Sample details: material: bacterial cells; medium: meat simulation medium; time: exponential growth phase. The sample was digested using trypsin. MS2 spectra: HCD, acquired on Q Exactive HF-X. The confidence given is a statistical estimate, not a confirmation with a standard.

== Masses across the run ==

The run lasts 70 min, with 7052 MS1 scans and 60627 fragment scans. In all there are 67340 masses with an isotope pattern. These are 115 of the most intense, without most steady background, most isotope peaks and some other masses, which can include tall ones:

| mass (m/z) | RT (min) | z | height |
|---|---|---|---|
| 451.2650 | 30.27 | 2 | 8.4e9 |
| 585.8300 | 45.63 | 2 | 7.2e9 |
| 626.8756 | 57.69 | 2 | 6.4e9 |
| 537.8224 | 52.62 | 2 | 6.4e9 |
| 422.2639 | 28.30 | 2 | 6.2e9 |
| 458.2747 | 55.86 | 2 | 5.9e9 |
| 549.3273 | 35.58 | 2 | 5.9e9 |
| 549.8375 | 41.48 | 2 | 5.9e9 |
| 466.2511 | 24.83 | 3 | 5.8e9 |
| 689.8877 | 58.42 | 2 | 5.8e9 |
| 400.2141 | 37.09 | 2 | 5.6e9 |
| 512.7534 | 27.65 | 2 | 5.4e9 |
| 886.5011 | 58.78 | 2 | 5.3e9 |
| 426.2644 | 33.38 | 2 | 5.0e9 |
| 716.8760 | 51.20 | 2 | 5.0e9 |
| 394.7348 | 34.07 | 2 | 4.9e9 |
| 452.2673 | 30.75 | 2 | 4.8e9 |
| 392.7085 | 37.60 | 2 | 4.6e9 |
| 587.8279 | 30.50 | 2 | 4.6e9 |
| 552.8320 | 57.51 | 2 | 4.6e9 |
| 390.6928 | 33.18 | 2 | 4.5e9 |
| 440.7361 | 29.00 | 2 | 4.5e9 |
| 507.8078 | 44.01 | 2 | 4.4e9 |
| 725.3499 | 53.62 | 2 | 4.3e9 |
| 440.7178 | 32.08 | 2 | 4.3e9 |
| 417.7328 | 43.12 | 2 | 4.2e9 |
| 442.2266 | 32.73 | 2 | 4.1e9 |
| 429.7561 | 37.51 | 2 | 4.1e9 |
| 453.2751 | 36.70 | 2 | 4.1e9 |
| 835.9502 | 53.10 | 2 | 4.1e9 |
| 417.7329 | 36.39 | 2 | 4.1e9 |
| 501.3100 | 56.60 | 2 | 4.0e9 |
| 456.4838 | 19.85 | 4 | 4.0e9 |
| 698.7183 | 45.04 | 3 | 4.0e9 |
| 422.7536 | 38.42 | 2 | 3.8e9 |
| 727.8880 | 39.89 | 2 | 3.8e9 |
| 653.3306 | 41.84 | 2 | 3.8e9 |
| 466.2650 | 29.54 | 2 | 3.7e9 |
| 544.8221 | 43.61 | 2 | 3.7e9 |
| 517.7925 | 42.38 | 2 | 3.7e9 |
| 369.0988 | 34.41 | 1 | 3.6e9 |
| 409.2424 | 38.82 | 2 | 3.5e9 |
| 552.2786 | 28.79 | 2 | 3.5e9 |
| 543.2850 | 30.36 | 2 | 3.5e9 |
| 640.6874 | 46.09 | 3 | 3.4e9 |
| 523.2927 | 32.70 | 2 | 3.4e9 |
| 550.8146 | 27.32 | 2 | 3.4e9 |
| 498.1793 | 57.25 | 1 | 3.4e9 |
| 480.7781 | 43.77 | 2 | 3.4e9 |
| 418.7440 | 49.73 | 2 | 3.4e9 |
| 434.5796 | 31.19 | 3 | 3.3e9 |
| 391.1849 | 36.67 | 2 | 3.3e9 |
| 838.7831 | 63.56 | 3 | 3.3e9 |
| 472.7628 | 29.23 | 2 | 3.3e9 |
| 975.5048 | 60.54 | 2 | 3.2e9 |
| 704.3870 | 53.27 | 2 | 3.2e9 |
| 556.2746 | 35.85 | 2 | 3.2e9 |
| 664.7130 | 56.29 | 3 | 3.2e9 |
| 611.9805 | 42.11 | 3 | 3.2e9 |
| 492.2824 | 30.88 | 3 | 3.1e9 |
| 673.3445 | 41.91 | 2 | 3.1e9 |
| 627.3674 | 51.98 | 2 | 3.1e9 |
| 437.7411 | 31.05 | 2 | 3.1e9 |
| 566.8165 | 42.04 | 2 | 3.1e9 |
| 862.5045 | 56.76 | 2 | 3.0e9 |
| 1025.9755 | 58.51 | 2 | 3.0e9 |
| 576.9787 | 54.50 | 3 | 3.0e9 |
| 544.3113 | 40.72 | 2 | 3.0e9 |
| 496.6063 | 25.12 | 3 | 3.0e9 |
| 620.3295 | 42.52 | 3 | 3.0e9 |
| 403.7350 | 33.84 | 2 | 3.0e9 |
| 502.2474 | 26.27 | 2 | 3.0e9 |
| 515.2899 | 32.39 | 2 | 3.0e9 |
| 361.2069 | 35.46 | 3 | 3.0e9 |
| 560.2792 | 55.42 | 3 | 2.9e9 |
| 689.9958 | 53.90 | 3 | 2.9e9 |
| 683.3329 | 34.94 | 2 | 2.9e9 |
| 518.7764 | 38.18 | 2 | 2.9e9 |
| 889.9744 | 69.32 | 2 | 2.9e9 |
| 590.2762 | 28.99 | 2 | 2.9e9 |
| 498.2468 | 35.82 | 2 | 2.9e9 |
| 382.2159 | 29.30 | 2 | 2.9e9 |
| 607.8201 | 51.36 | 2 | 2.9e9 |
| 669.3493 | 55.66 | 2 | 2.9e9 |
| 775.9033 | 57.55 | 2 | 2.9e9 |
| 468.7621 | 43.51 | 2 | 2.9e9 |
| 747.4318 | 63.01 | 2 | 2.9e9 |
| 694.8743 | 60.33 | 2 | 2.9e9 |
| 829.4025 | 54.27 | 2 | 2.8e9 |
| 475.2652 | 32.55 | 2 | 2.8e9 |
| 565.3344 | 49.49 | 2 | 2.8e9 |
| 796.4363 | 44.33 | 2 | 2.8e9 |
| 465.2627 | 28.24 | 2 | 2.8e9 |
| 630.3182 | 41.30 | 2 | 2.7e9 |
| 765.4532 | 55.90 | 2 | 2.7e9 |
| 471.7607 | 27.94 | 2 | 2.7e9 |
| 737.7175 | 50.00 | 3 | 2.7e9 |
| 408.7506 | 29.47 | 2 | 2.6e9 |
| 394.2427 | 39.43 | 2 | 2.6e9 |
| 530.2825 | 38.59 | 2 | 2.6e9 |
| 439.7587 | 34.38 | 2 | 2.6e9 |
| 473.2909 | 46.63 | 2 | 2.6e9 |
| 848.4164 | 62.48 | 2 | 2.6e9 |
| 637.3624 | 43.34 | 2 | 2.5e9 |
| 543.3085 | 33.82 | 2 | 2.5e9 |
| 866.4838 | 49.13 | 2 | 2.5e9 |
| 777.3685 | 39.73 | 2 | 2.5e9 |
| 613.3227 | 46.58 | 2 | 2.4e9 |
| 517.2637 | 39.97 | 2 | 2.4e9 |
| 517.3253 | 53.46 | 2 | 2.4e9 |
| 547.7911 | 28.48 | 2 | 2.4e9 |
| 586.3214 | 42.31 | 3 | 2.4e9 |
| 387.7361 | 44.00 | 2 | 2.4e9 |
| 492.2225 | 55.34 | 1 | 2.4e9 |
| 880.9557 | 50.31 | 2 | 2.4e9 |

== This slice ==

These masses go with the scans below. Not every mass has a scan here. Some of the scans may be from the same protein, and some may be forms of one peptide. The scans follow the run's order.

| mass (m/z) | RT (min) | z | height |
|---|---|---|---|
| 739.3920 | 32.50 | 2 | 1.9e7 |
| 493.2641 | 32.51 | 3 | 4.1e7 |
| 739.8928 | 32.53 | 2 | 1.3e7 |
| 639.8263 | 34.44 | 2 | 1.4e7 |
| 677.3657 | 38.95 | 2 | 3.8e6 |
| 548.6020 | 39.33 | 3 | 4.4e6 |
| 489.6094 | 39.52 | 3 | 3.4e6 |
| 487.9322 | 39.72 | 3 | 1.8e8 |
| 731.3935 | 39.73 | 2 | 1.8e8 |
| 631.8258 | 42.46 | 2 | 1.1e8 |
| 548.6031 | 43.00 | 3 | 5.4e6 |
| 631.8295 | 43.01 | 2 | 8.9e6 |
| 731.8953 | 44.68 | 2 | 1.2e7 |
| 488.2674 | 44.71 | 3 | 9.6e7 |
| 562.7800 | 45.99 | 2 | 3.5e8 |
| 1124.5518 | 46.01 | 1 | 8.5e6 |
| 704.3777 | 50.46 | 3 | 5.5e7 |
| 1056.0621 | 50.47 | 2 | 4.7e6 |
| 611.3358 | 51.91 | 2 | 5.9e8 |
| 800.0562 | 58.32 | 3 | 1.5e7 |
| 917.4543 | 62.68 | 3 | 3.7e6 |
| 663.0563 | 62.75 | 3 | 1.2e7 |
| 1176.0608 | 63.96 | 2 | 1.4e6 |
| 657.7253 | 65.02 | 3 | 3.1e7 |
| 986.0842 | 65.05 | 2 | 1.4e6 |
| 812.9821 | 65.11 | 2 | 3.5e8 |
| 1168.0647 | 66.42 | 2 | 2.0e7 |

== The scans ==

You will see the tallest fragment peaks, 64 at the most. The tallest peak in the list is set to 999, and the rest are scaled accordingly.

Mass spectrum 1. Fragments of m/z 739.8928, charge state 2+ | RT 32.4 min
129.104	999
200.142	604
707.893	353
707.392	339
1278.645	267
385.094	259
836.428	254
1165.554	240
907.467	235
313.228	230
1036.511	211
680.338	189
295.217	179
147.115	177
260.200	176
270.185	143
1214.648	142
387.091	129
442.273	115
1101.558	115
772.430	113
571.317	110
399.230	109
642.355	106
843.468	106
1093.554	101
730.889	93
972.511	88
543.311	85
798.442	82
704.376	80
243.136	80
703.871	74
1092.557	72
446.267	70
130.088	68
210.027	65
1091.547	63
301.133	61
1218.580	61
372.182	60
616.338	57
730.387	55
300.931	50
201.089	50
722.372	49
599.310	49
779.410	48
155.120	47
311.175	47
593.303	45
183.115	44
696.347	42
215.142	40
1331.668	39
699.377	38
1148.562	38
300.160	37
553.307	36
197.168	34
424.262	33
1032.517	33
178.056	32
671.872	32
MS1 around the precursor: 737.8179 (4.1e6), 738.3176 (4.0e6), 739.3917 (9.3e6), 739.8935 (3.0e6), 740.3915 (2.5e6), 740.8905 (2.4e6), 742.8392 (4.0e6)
Explained peaks: y1-H2O 129.104; y1-NH3 130.088; y1 147.115; b2-NH3 183.115; b2 200.142; internal EA 201.089; internal LE-CO 215.142; internal LE 243.136; y2 260.200; b3-H2O 295.217; internal GEI 300.160; b3 313.228; internal LEE 372.182; b4-H2O 424.262; b4 442.273; y4 446.267; b5-H2O 553.307; b5 571.317; y5 593.303; y6-CH4SO 616.338; b6 642.355; y13-CH4SO²⁺ 671.872; y6 680.338; b7 699.377; y13²⁺ 703.871; y13²⁺ M+1 704.376; precursor-CH4SO²⁺ 707.392; precursor-CH4SO²⁺ M+1 707.893; precursor-H2O²⁺ 730.387; precursor-H2O²⁺ M+1 730.889; y8-CH4SO 772.430; y7 779.410; b8 798.442; y8 836.428; y9-CH4SO 843.468; y9 907.467; y10-CH4SO 972.511; b10 1032.517; y10 1036.511; y11-CH4SO 1101.558; y11 1165.554; y12-CH4SO 1214.648; b12 1218.580; y12 1278.645; b13 1331.668
Interpretation: AKLEEAGVSM(ox)GEIK selected as M+1, probability 0.99

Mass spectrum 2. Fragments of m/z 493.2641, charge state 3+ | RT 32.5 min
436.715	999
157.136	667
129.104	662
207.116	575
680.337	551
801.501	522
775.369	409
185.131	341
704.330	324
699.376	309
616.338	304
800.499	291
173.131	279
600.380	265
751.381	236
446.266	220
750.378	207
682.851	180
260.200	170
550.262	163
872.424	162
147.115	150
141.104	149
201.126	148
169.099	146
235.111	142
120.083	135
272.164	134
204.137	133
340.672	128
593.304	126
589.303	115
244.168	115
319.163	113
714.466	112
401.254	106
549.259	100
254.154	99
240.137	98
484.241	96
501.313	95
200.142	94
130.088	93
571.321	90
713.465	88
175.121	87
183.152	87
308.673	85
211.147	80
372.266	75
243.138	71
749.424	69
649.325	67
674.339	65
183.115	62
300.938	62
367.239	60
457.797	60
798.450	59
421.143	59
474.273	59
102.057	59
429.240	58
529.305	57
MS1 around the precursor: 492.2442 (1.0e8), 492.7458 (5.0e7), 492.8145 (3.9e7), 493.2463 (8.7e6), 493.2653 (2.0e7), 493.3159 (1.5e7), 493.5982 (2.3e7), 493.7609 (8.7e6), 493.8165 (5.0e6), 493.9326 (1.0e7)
Explained peaks: Imm-E 102.057; y1-H2O 129.104; y1-NH3 130.088; y1 147.115; b2-NH3 183.115; b2 200.142; y2 260.200; y6-CH4SO²⁺ 308.673; y6²⁺ 340.672; y4-NH3 429.240; y4 446.266; y5-CH4SO 529.305; b5 571.321; y5 593.304; y6-CH4SO 616.338; y6 680.337; b7 699.376; b8 798.450
Interpretation: AKLEEAGVSM(ox)GEIK, probability 0.99

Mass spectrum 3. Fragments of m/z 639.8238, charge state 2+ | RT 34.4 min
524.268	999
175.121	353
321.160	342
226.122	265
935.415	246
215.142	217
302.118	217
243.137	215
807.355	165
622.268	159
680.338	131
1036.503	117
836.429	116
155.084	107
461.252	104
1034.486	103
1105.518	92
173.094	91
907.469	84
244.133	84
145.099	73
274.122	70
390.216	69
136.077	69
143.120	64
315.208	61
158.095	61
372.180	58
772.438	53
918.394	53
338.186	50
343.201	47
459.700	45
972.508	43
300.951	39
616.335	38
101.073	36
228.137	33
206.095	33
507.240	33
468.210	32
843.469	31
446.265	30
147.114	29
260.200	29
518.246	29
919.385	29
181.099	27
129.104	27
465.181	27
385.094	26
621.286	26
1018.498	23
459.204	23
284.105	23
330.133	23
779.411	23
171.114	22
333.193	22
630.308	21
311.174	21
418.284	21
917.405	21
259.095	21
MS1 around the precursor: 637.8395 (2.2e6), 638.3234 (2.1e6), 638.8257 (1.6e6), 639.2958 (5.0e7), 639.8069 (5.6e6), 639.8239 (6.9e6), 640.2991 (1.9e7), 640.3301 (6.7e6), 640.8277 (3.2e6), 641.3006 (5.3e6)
Compared with scan 2, the neutral mass is about 199.14 Da lighter. Recurring here: scan 2's y1, y2, y4 and y6. Moved by the same mass: that scan's b5 to 372.180 (b3 here).
Explained peaks: y1-H2O 129.104; y1 147.114; a2 215.142; b2 243.137; y2 260.200; b3 372.180; y4 446.265; y6-CH4SO 616.335; y6 680.338; y7 779.411; y8 836.429; y9-CH4SO 843.469; y9 907.469; y10-CH4SO 972.508; y10-H2O 1018.498; y10 1036.503
Interpretation: LEEAGVSM(ox)GEIK, probability 0.99

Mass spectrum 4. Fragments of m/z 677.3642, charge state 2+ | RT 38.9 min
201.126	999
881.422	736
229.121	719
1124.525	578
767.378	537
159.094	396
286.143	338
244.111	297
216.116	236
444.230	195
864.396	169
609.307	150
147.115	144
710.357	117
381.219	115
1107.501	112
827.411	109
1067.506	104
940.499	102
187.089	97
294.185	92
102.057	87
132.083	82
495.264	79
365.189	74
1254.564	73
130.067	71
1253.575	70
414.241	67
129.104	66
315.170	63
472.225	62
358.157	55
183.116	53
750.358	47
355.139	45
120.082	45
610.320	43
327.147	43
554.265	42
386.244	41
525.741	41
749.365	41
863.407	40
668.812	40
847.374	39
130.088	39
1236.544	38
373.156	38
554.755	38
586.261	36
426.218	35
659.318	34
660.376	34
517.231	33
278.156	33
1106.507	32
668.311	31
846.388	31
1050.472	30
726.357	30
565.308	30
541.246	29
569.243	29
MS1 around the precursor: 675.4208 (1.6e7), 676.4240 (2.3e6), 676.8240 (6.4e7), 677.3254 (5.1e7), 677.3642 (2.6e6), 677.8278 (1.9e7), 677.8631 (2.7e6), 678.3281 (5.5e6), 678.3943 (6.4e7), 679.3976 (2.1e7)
Explained peaks: Imm-E 102.057; y1-H2O 129.104; y1-NH3 130.088; y1 147.115; b2-H2O 183.116; b2 201.126; b3 315.170; a4 386.244; b4 414.241; y7 726.357; y8 827.411; y9 940.499
Interpretation: ISNVITAAHNEGK, probability 0.98

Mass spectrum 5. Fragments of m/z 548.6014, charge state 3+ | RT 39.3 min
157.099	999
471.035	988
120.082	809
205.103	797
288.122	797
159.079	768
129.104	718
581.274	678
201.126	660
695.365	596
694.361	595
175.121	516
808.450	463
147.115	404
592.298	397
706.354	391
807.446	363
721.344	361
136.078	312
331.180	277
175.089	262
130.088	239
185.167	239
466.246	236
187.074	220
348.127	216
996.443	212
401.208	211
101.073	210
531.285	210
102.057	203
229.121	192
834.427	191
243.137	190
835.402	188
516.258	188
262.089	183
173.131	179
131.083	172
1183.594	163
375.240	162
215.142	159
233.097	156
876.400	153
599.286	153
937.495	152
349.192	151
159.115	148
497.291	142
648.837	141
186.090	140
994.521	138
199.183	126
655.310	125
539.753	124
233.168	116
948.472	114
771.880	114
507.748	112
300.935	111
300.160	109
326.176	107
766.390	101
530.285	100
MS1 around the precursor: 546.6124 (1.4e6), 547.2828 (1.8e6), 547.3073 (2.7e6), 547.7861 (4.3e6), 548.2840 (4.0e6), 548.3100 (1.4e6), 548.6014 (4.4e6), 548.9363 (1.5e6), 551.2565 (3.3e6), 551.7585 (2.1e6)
Explained peaks: y1-H2O 129.104; y1-NH3 130.088; Imm-Y 136.078; y1 147.115; a2 205.103; b2 233.097; y2-H2O 331.180; b3 348.127; y2 349.192; y4-H2O 581.274; y10²⁺ 592.298; y4 599.286; y11²⁺ 648.837; y5-H2O 694.361; y12²⁺ 706.354; y13²⁺ 771.880; y7-NH3 937.495; y10 1183.594
Interpretation: TMDIGGDKNLSYW(ox)K, probability 0.90

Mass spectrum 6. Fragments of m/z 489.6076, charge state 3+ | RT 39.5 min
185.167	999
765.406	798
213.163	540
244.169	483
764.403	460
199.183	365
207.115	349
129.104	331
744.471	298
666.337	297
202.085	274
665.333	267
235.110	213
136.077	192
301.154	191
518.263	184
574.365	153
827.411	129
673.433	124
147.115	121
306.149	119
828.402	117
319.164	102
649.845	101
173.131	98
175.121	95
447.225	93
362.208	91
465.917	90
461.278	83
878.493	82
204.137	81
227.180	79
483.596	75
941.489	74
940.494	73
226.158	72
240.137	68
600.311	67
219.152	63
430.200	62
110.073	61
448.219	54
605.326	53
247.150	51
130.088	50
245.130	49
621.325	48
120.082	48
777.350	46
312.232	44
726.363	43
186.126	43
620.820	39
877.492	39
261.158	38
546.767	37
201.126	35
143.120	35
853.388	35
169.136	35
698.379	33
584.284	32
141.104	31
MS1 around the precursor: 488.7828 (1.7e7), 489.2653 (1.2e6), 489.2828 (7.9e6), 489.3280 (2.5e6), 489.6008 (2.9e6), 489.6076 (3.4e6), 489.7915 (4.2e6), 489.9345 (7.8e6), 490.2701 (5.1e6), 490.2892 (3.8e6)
Against scan 4, the neutral mass is about 113.09 Da heavier. The peaks in common include scan 4's y1, y7, y8 and y9.
Explained peaks: Imm-H 110.073; y1-H2O 129.104; y1-NH3 130.088; y1 147.115; y2-H2O 186.126; a2 199.183; y2 204.137; b2 227.180; y6-H2O²⁺ 319.164; y4-NH3 430.200; y4 447.225; y5 584.284; y12²⁺ 620.820; y12²⁺ M+1 621.325; y7 726.363; y8 827.411; y9 940.494; y9 M+1 941.489
Interpretation: LISNVITAAHNEGK, probability 0.90
Looks chimeric with: VIVFAQGDK [z=2] - b2 213.163; b3 312.232; y5 518.263; y6 665.333; y7 764.403; y8 877.492

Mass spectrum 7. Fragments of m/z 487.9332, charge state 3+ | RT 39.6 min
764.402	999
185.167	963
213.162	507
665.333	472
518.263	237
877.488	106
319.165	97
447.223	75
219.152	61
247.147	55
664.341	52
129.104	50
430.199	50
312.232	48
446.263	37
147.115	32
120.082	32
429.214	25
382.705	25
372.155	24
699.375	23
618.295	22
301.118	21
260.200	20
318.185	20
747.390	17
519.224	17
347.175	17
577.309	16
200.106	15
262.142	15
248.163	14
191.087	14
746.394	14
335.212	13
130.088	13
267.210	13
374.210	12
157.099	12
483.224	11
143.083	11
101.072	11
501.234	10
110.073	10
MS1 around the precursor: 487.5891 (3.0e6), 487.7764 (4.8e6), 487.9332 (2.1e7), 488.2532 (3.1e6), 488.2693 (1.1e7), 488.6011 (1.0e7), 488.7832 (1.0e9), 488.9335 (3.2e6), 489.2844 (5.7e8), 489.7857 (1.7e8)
Compared with scan 2, the neutral mass is about 15.99 Da lighter. Recurring here: scan 2's b7, y1, y2 and y4. Shifted by that mass: that scan's y5 to 577.309, y6 to 664.341.
Explained peaks: y1-H2O 129.104; y1-NH3 130.088; y1 147.115; y2 260.200; y4 446.263; y5 577.309; y6 664.341; b7 699.375
Interpretation: AKLEEAGVSMGEIK, probability 0.90
Looks chimeric with: VIVFAQGDK [z=2] - b2 213.162; y2 262.142; b3 312.232; y3 319.165; y4 447.223; y5 518.263; y6 665.333; y7 764.402; y8 877.488

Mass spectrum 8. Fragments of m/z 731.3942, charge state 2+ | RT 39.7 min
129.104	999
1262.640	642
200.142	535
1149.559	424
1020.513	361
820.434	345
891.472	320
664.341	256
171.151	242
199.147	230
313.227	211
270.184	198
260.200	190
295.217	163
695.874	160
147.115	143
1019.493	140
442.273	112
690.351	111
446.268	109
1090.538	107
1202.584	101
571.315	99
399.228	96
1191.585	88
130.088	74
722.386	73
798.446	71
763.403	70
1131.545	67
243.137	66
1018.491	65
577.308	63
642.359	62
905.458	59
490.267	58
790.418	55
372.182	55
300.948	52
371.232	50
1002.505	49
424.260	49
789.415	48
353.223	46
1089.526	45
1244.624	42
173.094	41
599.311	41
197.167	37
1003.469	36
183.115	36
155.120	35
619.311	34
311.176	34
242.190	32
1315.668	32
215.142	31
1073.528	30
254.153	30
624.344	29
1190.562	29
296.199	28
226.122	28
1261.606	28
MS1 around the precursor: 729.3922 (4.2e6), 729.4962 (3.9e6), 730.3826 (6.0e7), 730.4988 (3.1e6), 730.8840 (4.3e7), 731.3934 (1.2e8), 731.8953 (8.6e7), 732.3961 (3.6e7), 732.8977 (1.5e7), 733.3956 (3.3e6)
The same neutral mass as scan 7, at another charge and at about the same time. The peaks in common include that scan's y1, y2, y4, y5 and y6.
Explained peaks: y1-H2O 129.104; y1-NH3 130.088; y1 147.115; b2-NH3 183.115; b2 200.142; internal LE-CO 215.142; y2-H2O 242.190; internal LE 243.137; y2 260.200; b3-H2O 295.217; b3-NH3 296.199; b3 313.227; y3-H2O 371.232; internal LEE 372.182; b4-H2O 424.260; b4 442.273; y4 446.268; b5 571.315; y5 577.308; b6-H2O 624.344; b6 642.359; y6 664.341; y13²⁺ 695.874; precursor-H2O²⁺ 722.386; y7 763.403; b8 798.446; y8 820.434; y9 891.472; y10-H2O 1002.505; y10 1020.513; y11-H2O 1131.545; y11 1149.559; b12 1202.584; y12-H2O 1244.624; y12 1262.640; b13 1315.668
Interpretation: AKLEEAGVSMGEIK, probability 0.99
Looks chimeric with: VVATANDVAESVER [z=2] - b2 199.147; b3 270.184; y4 490.267; y5 619.311; y6 690.351; y7 789.415; y9 1018.491; y10 1089.526

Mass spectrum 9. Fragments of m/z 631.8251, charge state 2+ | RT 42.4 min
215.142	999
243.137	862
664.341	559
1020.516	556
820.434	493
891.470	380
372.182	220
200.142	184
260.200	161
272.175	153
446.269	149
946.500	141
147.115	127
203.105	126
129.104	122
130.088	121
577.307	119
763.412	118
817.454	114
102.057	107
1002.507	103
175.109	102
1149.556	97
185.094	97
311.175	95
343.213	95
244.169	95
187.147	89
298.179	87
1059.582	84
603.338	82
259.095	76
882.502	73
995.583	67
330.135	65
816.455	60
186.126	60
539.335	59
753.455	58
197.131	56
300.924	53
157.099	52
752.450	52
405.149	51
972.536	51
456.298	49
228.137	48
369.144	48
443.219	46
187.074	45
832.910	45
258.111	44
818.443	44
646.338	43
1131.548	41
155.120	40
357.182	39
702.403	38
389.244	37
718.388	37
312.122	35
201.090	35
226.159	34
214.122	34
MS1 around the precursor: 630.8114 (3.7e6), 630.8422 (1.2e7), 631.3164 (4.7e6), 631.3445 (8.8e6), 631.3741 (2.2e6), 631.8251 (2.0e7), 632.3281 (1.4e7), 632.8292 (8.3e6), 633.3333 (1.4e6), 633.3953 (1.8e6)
Compared with scan 3, this peptide measures about 16.00 Da lighter. The peaks in common include scan 3's b2, b3, y1, y2 and y4. Moved by the same mass: that scan's y6 to 664.341, y7 to 763.412, y8 to 820.434, y9 to 891.470, y10 to 1020.516.
Explained peaks: Imm-E 102.057; y1-H2O 129.104; y1-NH3 130.088; y1 147.115; internal GV 157.099; internal GE 187.074; internal EA 201.090; a2 215.142; internal AGV 228.137; b2 243.137; internal EAG 258.111; internal EE 259.095; y2 260.200; internal EEA-H2O 312.122; internal EEA 330.135; internal EAGV 357.182; b3 372.182; y3 389.244; internal SMGE 405.149; b4 443.219; y4 446.269; y5 577.307; y6 664.341; y7 763.412; y8 820.434; y9 891.470; y10-H2O 1002.507; y10 1020.516; y11-H2O 1131.548; y11 1149.556
Interpretation: LEEAGVSMGEIK, probability 0.99

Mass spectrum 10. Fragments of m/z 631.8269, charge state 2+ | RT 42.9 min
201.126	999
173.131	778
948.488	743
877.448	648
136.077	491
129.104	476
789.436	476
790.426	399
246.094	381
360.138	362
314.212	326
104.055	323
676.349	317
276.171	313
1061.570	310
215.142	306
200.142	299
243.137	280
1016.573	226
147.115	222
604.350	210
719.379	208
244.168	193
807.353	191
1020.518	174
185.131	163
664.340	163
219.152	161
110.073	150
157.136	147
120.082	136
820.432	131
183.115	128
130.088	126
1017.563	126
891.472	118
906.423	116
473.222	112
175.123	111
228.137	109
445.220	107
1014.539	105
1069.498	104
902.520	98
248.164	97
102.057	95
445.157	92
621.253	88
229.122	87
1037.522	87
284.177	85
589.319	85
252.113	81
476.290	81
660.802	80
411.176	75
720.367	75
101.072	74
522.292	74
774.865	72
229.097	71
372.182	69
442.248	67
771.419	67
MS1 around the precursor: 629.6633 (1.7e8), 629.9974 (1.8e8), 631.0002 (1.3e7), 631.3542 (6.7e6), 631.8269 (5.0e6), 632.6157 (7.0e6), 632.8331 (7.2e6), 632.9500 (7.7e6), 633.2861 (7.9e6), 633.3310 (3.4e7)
Same precursor as scan 9. Shared peaks include that scan's b2, b3, y1, y6, y8, y9 and y10.
Explained peaks: Imm-E 102.057; Imm-M 104.055; y1-H2O 129.104; y1-NH3 130.088; y1 147.115; a2 215.142; b2 243.137; b3 372.182; y6 664.340; y8 820.432; y9 891.472; y10 1020.518
Interpretation: LEEAGVSMGEIK, probability 0.90; or MNNIISFGTHK selected as M+1, probability 0.05
Looks chimeric with: SIIASADQSLTR [z=2] - y1 175.123; b2 201.126; y2 276.171; b3 314.212; y4 476.290; y5 604.350; y6 719.379; y8 877.448; y9 948.488; y10 1061.570

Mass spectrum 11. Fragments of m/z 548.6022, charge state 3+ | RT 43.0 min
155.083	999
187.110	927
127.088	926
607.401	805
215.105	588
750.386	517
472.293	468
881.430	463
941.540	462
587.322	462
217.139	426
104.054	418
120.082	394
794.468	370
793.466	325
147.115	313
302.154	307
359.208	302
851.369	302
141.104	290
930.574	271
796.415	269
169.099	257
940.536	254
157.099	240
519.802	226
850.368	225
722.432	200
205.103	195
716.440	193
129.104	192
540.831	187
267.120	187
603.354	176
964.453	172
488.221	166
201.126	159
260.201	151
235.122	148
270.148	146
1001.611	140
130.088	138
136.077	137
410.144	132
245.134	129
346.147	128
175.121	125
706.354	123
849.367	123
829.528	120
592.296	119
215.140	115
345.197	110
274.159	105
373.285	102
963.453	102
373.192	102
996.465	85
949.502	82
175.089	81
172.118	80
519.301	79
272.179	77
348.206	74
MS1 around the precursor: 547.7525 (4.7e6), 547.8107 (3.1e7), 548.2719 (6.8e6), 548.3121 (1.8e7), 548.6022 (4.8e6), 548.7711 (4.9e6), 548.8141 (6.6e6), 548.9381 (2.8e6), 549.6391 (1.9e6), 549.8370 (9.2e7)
Explained peaks: none
Interpretation: not identified

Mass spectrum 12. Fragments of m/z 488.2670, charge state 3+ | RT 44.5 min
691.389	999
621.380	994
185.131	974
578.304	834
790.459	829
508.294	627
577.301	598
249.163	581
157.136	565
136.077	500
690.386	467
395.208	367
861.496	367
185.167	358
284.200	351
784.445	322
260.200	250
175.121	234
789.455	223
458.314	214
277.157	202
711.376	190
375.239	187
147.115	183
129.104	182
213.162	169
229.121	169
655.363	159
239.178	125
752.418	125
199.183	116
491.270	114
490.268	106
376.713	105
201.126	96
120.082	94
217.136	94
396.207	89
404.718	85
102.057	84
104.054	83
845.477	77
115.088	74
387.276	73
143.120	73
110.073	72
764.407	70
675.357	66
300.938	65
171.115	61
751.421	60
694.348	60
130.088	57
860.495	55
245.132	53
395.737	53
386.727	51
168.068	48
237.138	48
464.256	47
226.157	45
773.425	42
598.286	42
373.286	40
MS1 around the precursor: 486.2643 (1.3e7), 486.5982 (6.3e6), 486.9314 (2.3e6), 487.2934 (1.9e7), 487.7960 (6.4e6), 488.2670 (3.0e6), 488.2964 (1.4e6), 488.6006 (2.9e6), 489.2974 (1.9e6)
Explained peaks: Imm-E 102.057; Imm-F 120.082; Imm-Y 136.077; y1 175.121; y6²⁺ 376.713; y3 395.208; b7-NH3²⁺ 396.207; b7²⁺ 404.718; y4-NH3 491.270; y4 508.294; y5 655.363; y11²⁺ 675.357; b6-NH3 694.348; b6 711.376; y6 752.418
Interpretation: LPKEENPFLGYR, probability 0.99
Looks chimeric with: LAVLSDVTR [z=2] - b2 185.131; b3 284.200; y3 375.239; y4 490.268; y5 577.301; y6 690.386; y7 789.455; y8 860.495

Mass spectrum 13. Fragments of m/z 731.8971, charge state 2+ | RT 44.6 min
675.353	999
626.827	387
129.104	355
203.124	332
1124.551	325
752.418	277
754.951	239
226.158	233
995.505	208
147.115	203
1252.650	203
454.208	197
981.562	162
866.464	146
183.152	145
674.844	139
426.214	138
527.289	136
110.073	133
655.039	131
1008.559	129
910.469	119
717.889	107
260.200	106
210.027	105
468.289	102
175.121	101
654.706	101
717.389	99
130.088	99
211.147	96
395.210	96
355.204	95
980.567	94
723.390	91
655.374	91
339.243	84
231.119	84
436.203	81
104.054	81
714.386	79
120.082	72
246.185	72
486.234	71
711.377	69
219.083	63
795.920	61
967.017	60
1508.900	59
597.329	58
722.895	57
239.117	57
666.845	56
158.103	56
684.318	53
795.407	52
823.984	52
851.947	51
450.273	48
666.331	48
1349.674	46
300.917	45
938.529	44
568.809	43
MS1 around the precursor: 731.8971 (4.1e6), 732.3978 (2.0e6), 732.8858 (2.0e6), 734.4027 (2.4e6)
Same neutral mass as scan 12, in a different charge state and at about the same time. Shared peaks include scan 12's b6, y1, y3, y6 and y11²⁺.
Explained peaks: Imm-F 120.082; y1 175.121; a2 183.152; b2 211.147; internal PK 226.158; b3 339.243; internal PKE 355.204; y3 395.210; b4-H2O 450.273; b4 468.289; b5 597.329; y10²⁺ 626.827; y11-NH3²⁺ 666.845; y11²⁺ 675.353; b6 711.377; precursor-H2O²⁺ 722.895; precursor-NH3²⁺ 723.390; y6 752.418; y7 866.464; y8 995.505; y9 1124.551; y10 1252.650
Interpretation: LPKEENPFLGYR, probability 0.99

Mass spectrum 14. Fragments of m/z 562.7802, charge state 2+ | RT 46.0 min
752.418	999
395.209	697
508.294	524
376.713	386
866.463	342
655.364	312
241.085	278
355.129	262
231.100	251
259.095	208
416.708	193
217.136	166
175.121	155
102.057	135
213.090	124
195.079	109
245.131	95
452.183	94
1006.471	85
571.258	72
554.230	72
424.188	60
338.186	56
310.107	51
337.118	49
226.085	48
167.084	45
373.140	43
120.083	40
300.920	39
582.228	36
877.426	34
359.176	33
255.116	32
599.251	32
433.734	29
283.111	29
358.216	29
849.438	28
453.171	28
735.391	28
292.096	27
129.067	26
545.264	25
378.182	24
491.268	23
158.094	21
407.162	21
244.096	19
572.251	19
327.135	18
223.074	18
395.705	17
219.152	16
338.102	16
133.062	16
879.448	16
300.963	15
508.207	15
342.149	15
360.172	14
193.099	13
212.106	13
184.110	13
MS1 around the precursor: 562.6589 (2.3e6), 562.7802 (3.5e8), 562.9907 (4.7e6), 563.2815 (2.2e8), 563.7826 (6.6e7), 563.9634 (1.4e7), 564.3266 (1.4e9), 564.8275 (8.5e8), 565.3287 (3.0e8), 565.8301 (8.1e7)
Compared with scan 12, this peptide measures about 338.23 Da lighter. Shared peaks include scan 12's y1, y3, y4, y5, y6 and y6²⁺. Shifted by that mass: scan 12's b6 to 373.140 (b3 here).
Explained peaks: a1 102.057; Imm-F 120.083; y1-NH3 158.094; y1 175.121; internal NP-CO 184.110; internal NP 212.106; internal PF-CO 217.136; internal EN-H2O 226.085; a2 231.100; b2-H2O 241.085; internal EN 244.096; internal PF 245.131; b2 259.095; y2 338.186; b3-H2O 355.129; internal PFL 358.216; internal NPF 359.176; b3 373.140; y6²⁺ 376.713; y3-NH3 378.182; y3 395.209; y7²⁺ 433.734; b4-H2O 452.183; b4-NH3 453.171; y4-NH3 491.268; y4 508.294; b5-H2O 599.251; y5 655.364; y6-NH3 735.391; y6 752.418; y7-NH3 849.438; y7 866.463
Interpretation: EENPFLGYR, probability 0.99

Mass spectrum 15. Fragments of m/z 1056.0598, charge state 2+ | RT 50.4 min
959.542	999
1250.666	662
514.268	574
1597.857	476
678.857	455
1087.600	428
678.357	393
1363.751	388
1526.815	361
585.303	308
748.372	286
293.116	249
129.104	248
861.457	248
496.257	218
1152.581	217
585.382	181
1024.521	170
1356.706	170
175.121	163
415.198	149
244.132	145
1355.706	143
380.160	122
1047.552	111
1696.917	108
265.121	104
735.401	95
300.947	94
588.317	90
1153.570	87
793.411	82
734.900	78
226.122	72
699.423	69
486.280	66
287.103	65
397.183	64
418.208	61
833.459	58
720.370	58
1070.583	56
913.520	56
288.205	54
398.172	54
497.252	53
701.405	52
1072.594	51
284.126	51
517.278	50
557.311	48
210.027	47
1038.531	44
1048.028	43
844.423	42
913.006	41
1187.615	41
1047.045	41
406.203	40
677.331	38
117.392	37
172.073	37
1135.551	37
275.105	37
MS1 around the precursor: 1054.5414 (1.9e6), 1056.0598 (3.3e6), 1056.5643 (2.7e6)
Explained peaks: b2 172.073; y1 175.121; internal QP 226.122; internal DK 244.132; b3 287.103; y2 288.205; b4-H2O 397.183; b4-NH3 398.172; b4 415.198; b5-H2O 496.257; b5 514.268; a6 557.311; b6 585.303; y5 585.382; y6 699.423; b7 748.372; a8 833.459; b8-NH3 844.423; b8 861.457; y15²⁺ 913.006; y8 959.542; b9 1024.521; precursor-NH3²⁺ 1047.552; y9-NH3 1070.583; y9 1087.600; b10-NH3 1135.551; b10 1152.581; y10 1250.666; y11 1363.751; y12 1526.815; y13 1597.857; y14 1696.917
Interpretation: GNDKVAYLYQPYNPSILR, probability 0.99

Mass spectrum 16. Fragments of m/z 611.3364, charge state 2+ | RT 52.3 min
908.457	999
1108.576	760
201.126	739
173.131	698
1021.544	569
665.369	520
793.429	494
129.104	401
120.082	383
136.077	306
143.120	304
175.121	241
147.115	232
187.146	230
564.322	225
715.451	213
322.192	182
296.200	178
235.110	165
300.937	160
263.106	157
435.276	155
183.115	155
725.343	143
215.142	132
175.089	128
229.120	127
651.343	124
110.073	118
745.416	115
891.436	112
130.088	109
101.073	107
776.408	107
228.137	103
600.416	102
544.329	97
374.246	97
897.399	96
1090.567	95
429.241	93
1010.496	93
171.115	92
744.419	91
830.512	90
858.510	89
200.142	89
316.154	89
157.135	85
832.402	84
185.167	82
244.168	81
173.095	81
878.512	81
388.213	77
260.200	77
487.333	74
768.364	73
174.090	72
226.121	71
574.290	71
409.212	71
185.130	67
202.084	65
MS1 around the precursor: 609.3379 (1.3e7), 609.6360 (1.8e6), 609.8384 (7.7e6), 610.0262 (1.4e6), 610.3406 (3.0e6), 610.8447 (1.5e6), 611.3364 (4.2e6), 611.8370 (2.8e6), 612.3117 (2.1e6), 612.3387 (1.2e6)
Explained peaks: Imm-Q 101.073; Imm-F 120.082; a2 173.131; y1 175.121; b2-H2O 183.115; b2 201.126; internal LD 229.120; b3-H2O 296.200; internal SLD 316.154; y2 322.192; y6-H2O²⁺ 388.213; b4 429.241; y3 435.276; y4 564.322; y5 665.369; y6-NH3 776.408; y6 793.429; y7-NH3 891.436; y7 908.457; y8 1021.544; y9-H2O 1090.567; y9 1108.576
Interpretation: ISLDQTEIFR, probability 0.99
Looks chimeric with: NSLSHNLSTYDLLNIK [z=3] - y1 147.115; b2 202.084; y2 260.200; y3 374.246; y4 487.333; y5 600.416; y7 878.512

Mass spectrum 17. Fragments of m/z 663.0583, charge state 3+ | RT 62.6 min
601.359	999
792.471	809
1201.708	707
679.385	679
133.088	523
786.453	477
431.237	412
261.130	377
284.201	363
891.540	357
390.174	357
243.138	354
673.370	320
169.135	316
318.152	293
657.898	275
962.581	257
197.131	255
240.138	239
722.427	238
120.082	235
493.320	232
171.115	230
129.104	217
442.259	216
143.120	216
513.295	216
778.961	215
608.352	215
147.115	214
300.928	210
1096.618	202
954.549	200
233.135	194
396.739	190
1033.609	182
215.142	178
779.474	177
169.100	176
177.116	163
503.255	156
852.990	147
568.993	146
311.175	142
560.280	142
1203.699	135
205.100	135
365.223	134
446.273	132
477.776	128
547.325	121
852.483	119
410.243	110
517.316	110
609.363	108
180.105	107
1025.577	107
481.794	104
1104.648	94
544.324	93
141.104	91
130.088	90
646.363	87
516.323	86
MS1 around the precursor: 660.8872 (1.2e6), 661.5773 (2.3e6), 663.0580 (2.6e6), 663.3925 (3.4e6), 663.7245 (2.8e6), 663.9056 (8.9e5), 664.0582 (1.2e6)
Explained peaks: Imm-F 120.082; y1-H2O 129.104; y1-NH3 130.088; internal PA-CO 141.104; a2 143.120; y1 147.115; internal PA 169.100; b2 171.115; internal IE-CO 215.142; internal IM(ox)-CO 233.135; internal PAA 240.138; internal IE 243.138; internal IM(ox) 261.130; b3 284.201; internal PAAA 311.175; internal GIM(ox) 318.152; y3 365.223; internal M(ox)IE 390.174; y7²⁺ 396.739; internal PAAAV 410.243; b4 431.237; y8²⁺ 446.273; y9²⁺ 481.794; y4 493.320; y10²⁺ 517.316; b5 544.324; y12²⁺ 601.359; y5 608.352; y13²⁺ 657.898; b6 673.370; y6 679.385; y14²⁺ 722.427; y15²⁺ 778.961; b7 786.453; y7 792.471; y16²⁺ 852.483; y16²⁺ M+1 852.990; y8 891.540; b9 954.549; y9 962.581; b10 1025.577; y10 1033.609; b11 1096.618; y11 1104.648; y12 1201.708
Interpretation: LGIM(ox)IEIPAAAVLADKFAK, probability 0.99

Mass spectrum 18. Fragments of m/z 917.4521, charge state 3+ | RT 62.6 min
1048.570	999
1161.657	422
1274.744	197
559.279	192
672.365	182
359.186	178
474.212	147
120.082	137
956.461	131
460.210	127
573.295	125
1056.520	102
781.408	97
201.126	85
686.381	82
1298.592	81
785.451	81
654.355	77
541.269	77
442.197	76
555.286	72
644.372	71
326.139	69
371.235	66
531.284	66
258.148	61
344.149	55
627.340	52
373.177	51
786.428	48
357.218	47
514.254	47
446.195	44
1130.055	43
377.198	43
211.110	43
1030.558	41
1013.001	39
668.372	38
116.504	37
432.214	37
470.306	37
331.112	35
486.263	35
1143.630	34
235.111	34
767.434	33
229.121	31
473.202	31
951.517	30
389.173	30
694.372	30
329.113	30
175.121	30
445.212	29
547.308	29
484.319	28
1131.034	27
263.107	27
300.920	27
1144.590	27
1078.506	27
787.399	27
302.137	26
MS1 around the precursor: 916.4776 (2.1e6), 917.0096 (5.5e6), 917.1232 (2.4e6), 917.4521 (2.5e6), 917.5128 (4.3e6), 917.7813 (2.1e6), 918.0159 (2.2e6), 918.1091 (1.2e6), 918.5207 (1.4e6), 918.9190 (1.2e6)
Explained peaks: Imm-F 120.082; a2 201.126; b2-H2O 211.110; b2 229.121; b3-H2O 326.139; b3 344.149; y18²⁺ 956.461; y19²⁺ 1013.001; y20²⁺ 1056.520; y10 1078.506; y21²⁺ 1130.055; y12 1298.592
Interpretation: EVDFFSIGTNDLIGYTMAADRGNDK selected as M+1, probability 0.90

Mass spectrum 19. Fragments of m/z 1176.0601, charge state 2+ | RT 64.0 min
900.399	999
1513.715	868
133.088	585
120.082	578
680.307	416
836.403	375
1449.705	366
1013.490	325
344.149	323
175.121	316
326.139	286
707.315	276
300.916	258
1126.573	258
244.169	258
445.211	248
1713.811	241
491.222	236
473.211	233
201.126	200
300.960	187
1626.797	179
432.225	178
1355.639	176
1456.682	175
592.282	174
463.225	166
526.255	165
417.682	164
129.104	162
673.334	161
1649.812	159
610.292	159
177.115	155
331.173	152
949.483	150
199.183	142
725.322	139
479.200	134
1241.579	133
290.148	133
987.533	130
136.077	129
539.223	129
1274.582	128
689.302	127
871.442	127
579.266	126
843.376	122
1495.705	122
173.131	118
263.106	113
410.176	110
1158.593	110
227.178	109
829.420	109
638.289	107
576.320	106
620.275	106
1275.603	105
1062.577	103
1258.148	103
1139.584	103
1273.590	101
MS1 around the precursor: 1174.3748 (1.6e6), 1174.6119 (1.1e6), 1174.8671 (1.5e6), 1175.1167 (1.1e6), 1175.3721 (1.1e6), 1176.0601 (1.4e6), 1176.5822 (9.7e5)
Explained peaks: Imm-F 120.082; Imm-Y 136.077; y1 175.121; internal LI-CO 199.183; a2 201.126; internal LI 227.178; internal DF 263.106; y2 290.148; b3-H2O 326.139; b3 344.149; internal DFF 410.176; y4 432.225; a4 463.225; b4-H2O 473.211; b4 491.222; y5 579.266; a5 610.292; b5-H2O 620.275; b5 638.289; y6 680.307; b6-H2O 707.315; b6 725.322; y8-CH4SO 836.403; y7 843.376; y8 900.399; y9-CH4SO 949.483; y9 1013.490; y10 1126.573; y11 1241.579; y12 1355.639; y14-CH4SO 1449.705; y13 1456.682; y14-H2O 1495.705; y14 1513.715; y15 1626.797; y16 1713.811
Interpretation: EVDFFSIGTNDLIGYTM(ox)AADR, probability 0.99

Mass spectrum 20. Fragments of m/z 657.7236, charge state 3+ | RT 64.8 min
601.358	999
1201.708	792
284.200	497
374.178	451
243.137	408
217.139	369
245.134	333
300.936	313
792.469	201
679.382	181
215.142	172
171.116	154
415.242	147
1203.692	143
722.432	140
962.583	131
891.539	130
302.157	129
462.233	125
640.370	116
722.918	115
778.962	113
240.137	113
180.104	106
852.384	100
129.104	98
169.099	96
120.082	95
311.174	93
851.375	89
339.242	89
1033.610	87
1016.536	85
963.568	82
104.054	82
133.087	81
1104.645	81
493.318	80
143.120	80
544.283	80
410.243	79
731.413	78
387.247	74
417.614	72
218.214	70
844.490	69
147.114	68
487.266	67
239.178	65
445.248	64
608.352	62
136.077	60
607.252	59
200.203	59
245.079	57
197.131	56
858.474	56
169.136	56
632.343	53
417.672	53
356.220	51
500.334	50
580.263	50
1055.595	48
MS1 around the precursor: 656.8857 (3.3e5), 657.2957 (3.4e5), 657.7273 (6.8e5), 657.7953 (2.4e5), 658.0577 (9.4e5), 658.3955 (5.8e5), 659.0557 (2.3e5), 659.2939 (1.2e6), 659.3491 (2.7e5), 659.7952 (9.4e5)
Compared with scan 17, the neutral mass is about 16.00 Da lighter. Recurring here: scan 17's y8, y9, y10, y11, y12, y12²⁺, y14²⁺ and y15²⁺. Shifted by that mass, divided by the ion's charge: that scan's b4 to 415.242, y16²⁺ to 844.490.
Explained peaks: Imm-M 104.054; Imm-F 120.082; y1-H2O 129.104; a2 143.120; y1 147.114; internal PA 169.099; b2 171.116; internal IE-CO 215.142; internal IM-CO 217.139; internal PAA 240.137; internal IE 243.137; internal IM 245.134; b3 284.200; internal GIM 302.157; internal PAAA 311.174; internal IEI 356.220; internal MIE 374.178; a4 387.247; internal PAAAV 410.243; b4 415.242; internal IMIE 487.266; y4 493.318; y12²⁺ 601.358; y5 608.352; y6 679.382; y14²⁺ 722.432; y15²⁺ 778.962; y7 792.469; y16²⁺ 844.490; y8 891.539; y9 962.583; y10 1033.610; y11 1104.645; y12 1201.708
Interpretation: LGIMIEIPAAAVLADKFAK, probability 0.99

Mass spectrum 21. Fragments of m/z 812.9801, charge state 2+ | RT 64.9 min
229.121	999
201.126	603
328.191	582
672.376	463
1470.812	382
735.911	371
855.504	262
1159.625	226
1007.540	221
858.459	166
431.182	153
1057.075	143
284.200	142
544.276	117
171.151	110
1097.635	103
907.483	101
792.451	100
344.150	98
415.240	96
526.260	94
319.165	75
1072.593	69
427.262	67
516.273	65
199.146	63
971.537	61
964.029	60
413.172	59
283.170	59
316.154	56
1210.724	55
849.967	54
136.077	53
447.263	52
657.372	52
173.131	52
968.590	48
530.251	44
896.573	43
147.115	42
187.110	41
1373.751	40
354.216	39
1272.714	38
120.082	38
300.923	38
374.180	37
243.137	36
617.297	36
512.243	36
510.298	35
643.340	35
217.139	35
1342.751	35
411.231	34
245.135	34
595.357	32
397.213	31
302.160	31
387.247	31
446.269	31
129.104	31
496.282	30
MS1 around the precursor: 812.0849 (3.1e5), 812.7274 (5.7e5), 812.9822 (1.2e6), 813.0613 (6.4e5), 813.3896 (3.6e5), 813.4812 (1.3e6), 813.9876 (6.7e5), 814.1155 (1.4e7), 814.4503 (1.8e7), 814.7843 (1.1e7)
Against scan 20, this peptide measures about 346.20 Da lighter. The peaks in common include scan 20's b3, b4 and y1. Moved by the same mass: that scan's y7 to 446.269 (y4 here), y12 to 855.504 (y9 here).
Explained peaks: y1-H2O 129.104; y1 147.115; b3 284.200; y3-NH3 316.154; a4 387.247; b4 415.240; y4 446.269; b6 657.372; y9 855.504; y10 968.590; y11 1097.635; y12 1210.724
Interpretation: LGIMIEIPAAAVLADK, probability 0.90

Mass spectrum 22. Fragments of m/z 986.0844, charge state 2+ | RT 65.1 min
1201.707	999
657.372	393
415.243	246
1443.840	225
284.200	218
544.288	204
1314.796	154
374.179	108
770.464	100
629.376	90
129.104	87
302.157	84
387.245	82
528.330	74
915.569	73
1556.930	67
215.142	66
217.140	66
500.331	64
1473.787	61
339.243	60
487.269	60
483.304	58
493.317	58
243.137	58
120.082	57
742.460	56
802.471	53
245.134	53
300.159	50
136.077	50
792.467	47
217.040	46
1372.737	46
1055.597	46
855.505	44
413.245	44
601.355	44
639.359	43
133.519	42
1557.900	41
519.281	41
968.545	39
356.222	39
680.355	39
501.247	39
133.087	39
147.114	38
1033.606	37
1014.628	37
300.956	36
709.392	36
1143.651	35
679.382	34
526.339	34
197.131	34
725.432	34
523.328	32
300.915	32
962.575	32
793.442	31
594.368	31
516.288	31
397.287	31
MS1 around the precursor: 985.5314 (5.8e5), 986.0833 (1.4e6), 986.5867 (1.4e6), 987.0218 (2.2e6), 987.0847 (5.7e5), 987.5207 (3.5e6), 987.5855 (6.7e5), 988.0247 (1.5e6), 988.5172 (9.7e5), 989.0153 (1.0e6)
The same neutral mass as scan 20, at another charge and at about the same time. Shared peaks include that scan's y1, y4, y6, y7, y9, y10, y12 and y12²⁺.
Explained peaks: Imm-F 120.082; y1-H2O 129.104; y1 147.114; internal IE-CO 215.142; internal IM-CO 217.140; internal IE 243.137; internal IM 245.134; b3 284.200; internal GIM 302.157; internal IEI 356.222; internal MIE 374.179; a4 387.245; b4 415.243; y4 493.317; a5 500.331; internal PAAAVL 523.328; b5 528.330; y12²⁺ 601.355; a6 629.376; b6-H2O 639.359; b6 657.372; y6 679.382; a7 742.460; b7 770.464; y7 792.467; y9 962.575; y10 1033.606; y12 1201.707; y13 1314.796; y14 1443.840; y15 1556.930
Interpretation: LGIMIEIPAAAVLADKFAK, probability 0.99
Looks chimeric with: ALDAETNDEVIALVEAATK [z=2] - b3 300.159; y5 519.281; y8 802.471; y10 1014.628; y14 1473.787

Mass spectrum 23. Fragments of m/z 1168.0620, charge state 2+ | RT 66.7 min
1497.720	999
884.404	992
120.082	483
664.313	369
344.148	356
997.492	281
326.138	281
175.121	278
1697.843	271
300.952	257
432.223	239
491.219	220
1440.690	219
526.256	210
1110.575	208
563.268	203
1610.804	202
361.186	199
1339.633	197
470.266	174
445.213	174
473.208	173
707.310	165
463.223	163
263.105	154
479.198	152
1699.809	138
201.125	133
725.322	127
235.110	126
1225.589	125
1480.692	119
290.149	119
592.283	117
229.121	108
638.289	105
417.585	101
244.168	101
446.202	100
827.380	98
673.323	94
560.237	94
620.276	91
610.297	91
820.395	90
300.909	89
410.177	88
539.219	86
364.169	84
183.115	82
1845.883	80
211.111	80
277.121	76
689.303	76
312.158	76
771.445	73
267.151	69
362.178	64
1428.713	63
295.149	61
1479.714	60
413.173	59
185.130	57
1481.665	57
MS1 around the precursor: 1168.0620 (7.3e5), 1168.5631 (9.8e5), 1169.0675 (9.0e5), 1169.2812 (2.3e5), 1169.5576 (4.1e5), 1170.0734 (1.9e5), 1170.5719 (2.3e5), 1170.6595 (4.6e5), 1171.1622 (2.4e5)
Compared with scan 19, the neutral mass is about 16.00 Da lighter. The peaks in common include that scan's b3, b4, b5, b6, y1, y2 and y4. Moved by the same mass: scan 19's y5 to 563.268, y6 to 664.313, y7 to 827.380, y8 to 884.404, y9 to 997.492.
Explained peaks: Imm-F 120.082; y1 175.121; a2 201.125; b2-H2O 211.111; b2 229.121; internal FS 235.110; internal DF 263.105; internal FF-CO 267.151; y2 290.149; internal FF 295.149; b3-H2O 326.138; b3 344.148; y3 361.186; internal DFF 410.177; y4 432.223; a4 463.223; b4-H2O 473.208; b4 491.219; y5 563.268; a5 610.297; b5-H2O 620.276; b5 638.289; y6 664.313; b6-H2O 707.310; b6 725.322; b7-H2O 820.395; y7 827.380; y8 884.404; y9 997.492; y10 1110.575; y11 1225.589; y12 1339.633; y13 1440.690; y14-H2O 1479.714; y14-NH3 1480.692; y14 1497.720; y15 1610.804; y16 1697.843
Interpretation: EVDFFSIGTNDLIGYTMAADR, probability 0.99

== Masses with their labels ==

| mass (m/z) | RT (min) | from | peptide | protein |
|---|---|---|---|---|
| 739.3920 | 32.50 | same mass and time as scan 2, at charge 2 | AKLEEAGVSM(ox)GEIK | ptsP |
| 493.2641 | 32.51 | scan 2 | AKLEEAGVSM(ox)GEIK | ptsP |
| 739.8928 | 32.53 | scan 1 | AKLEEAGVSM(ox)GEIK selected as M+1 | ptsP |
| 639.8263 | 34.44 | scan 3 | LEEAGVSM(ox)GEIK | ptsP |
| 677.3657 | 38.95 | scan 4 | ISNVITAAHNEGK | ptsP |
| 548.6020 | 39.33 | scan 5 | TMDIGGDKNLSYW(ox)K | ptsP |
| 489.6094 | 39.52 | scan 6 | LISNVITAAHNEGK | ptsP |
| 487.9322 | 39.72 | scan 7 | AKLEEAGVSMGEIK | ptsP |
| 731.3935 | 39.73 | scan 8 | AKLEEAGVSMGEIK | ptsP |
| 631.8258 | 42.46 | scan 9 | LEEAGVSMGEIK | ptsP |
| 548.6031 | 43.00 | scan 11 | no label | - |
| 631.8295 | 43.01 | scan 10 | LEEAGVSMGEIK | ptsP |
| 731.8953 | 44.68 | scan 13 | LPKEENPFLGYR | ptsP |
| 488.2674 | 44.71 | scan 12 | LPKEENPFLGYR | ptsP |
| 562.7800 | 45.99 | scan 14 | EENPFLGYR | ptsP |
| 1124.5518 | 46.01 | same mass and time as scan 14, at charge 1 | EENPFLGYR | ptsP |
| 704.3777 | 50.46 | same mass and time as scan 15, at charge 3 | GNDKVAYLYQPYNPSILR | ptsP |
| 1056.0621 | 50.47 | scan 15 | GNDKVAYLYQPYNPSILR | ptsP |
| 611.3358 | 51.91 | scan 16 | ISLDQTEIFR | ptsP |
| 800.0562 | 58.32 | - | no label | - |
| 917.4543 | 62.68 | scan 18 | EVDFFSIGTNDLIGYTMAADRGNDK selected as M+1 | ptsP |
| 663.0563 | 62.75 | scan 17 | LGIM(ox)IEIPAAAVLADKFAK | ptsP |
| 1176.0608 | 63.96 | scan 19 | EVDFFSIGTNDLIGYTM(ox)AADR | ptsP |
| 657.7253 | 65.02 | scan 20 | LGIMIEIPAAAVLADKFAK | ptsP |
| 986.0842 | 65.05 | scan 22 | LGIMIEIPAAAVLADKFAK | ptsP |
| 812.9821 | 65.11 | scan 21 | LGIMIEIPAAAVLADK | ptsP |
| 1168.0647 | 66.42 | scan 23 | EVDFFSIGTNDLIGYTMAADR | ptsP |

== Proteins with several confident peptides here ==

- Scans 1, 2, 3, 4, 5, 6, 7, 8, 9, 10, 12, 13, 14, 15, 16, 17, 18, 19, 20, 21, 22 and 23: 13 peptides of Phosphoenolpyruvate-protein phosphotransferase (ptsP, A0AB35G1P4). These scans cover residues 335-360, 364-373 and 413-498 of its 571 residues.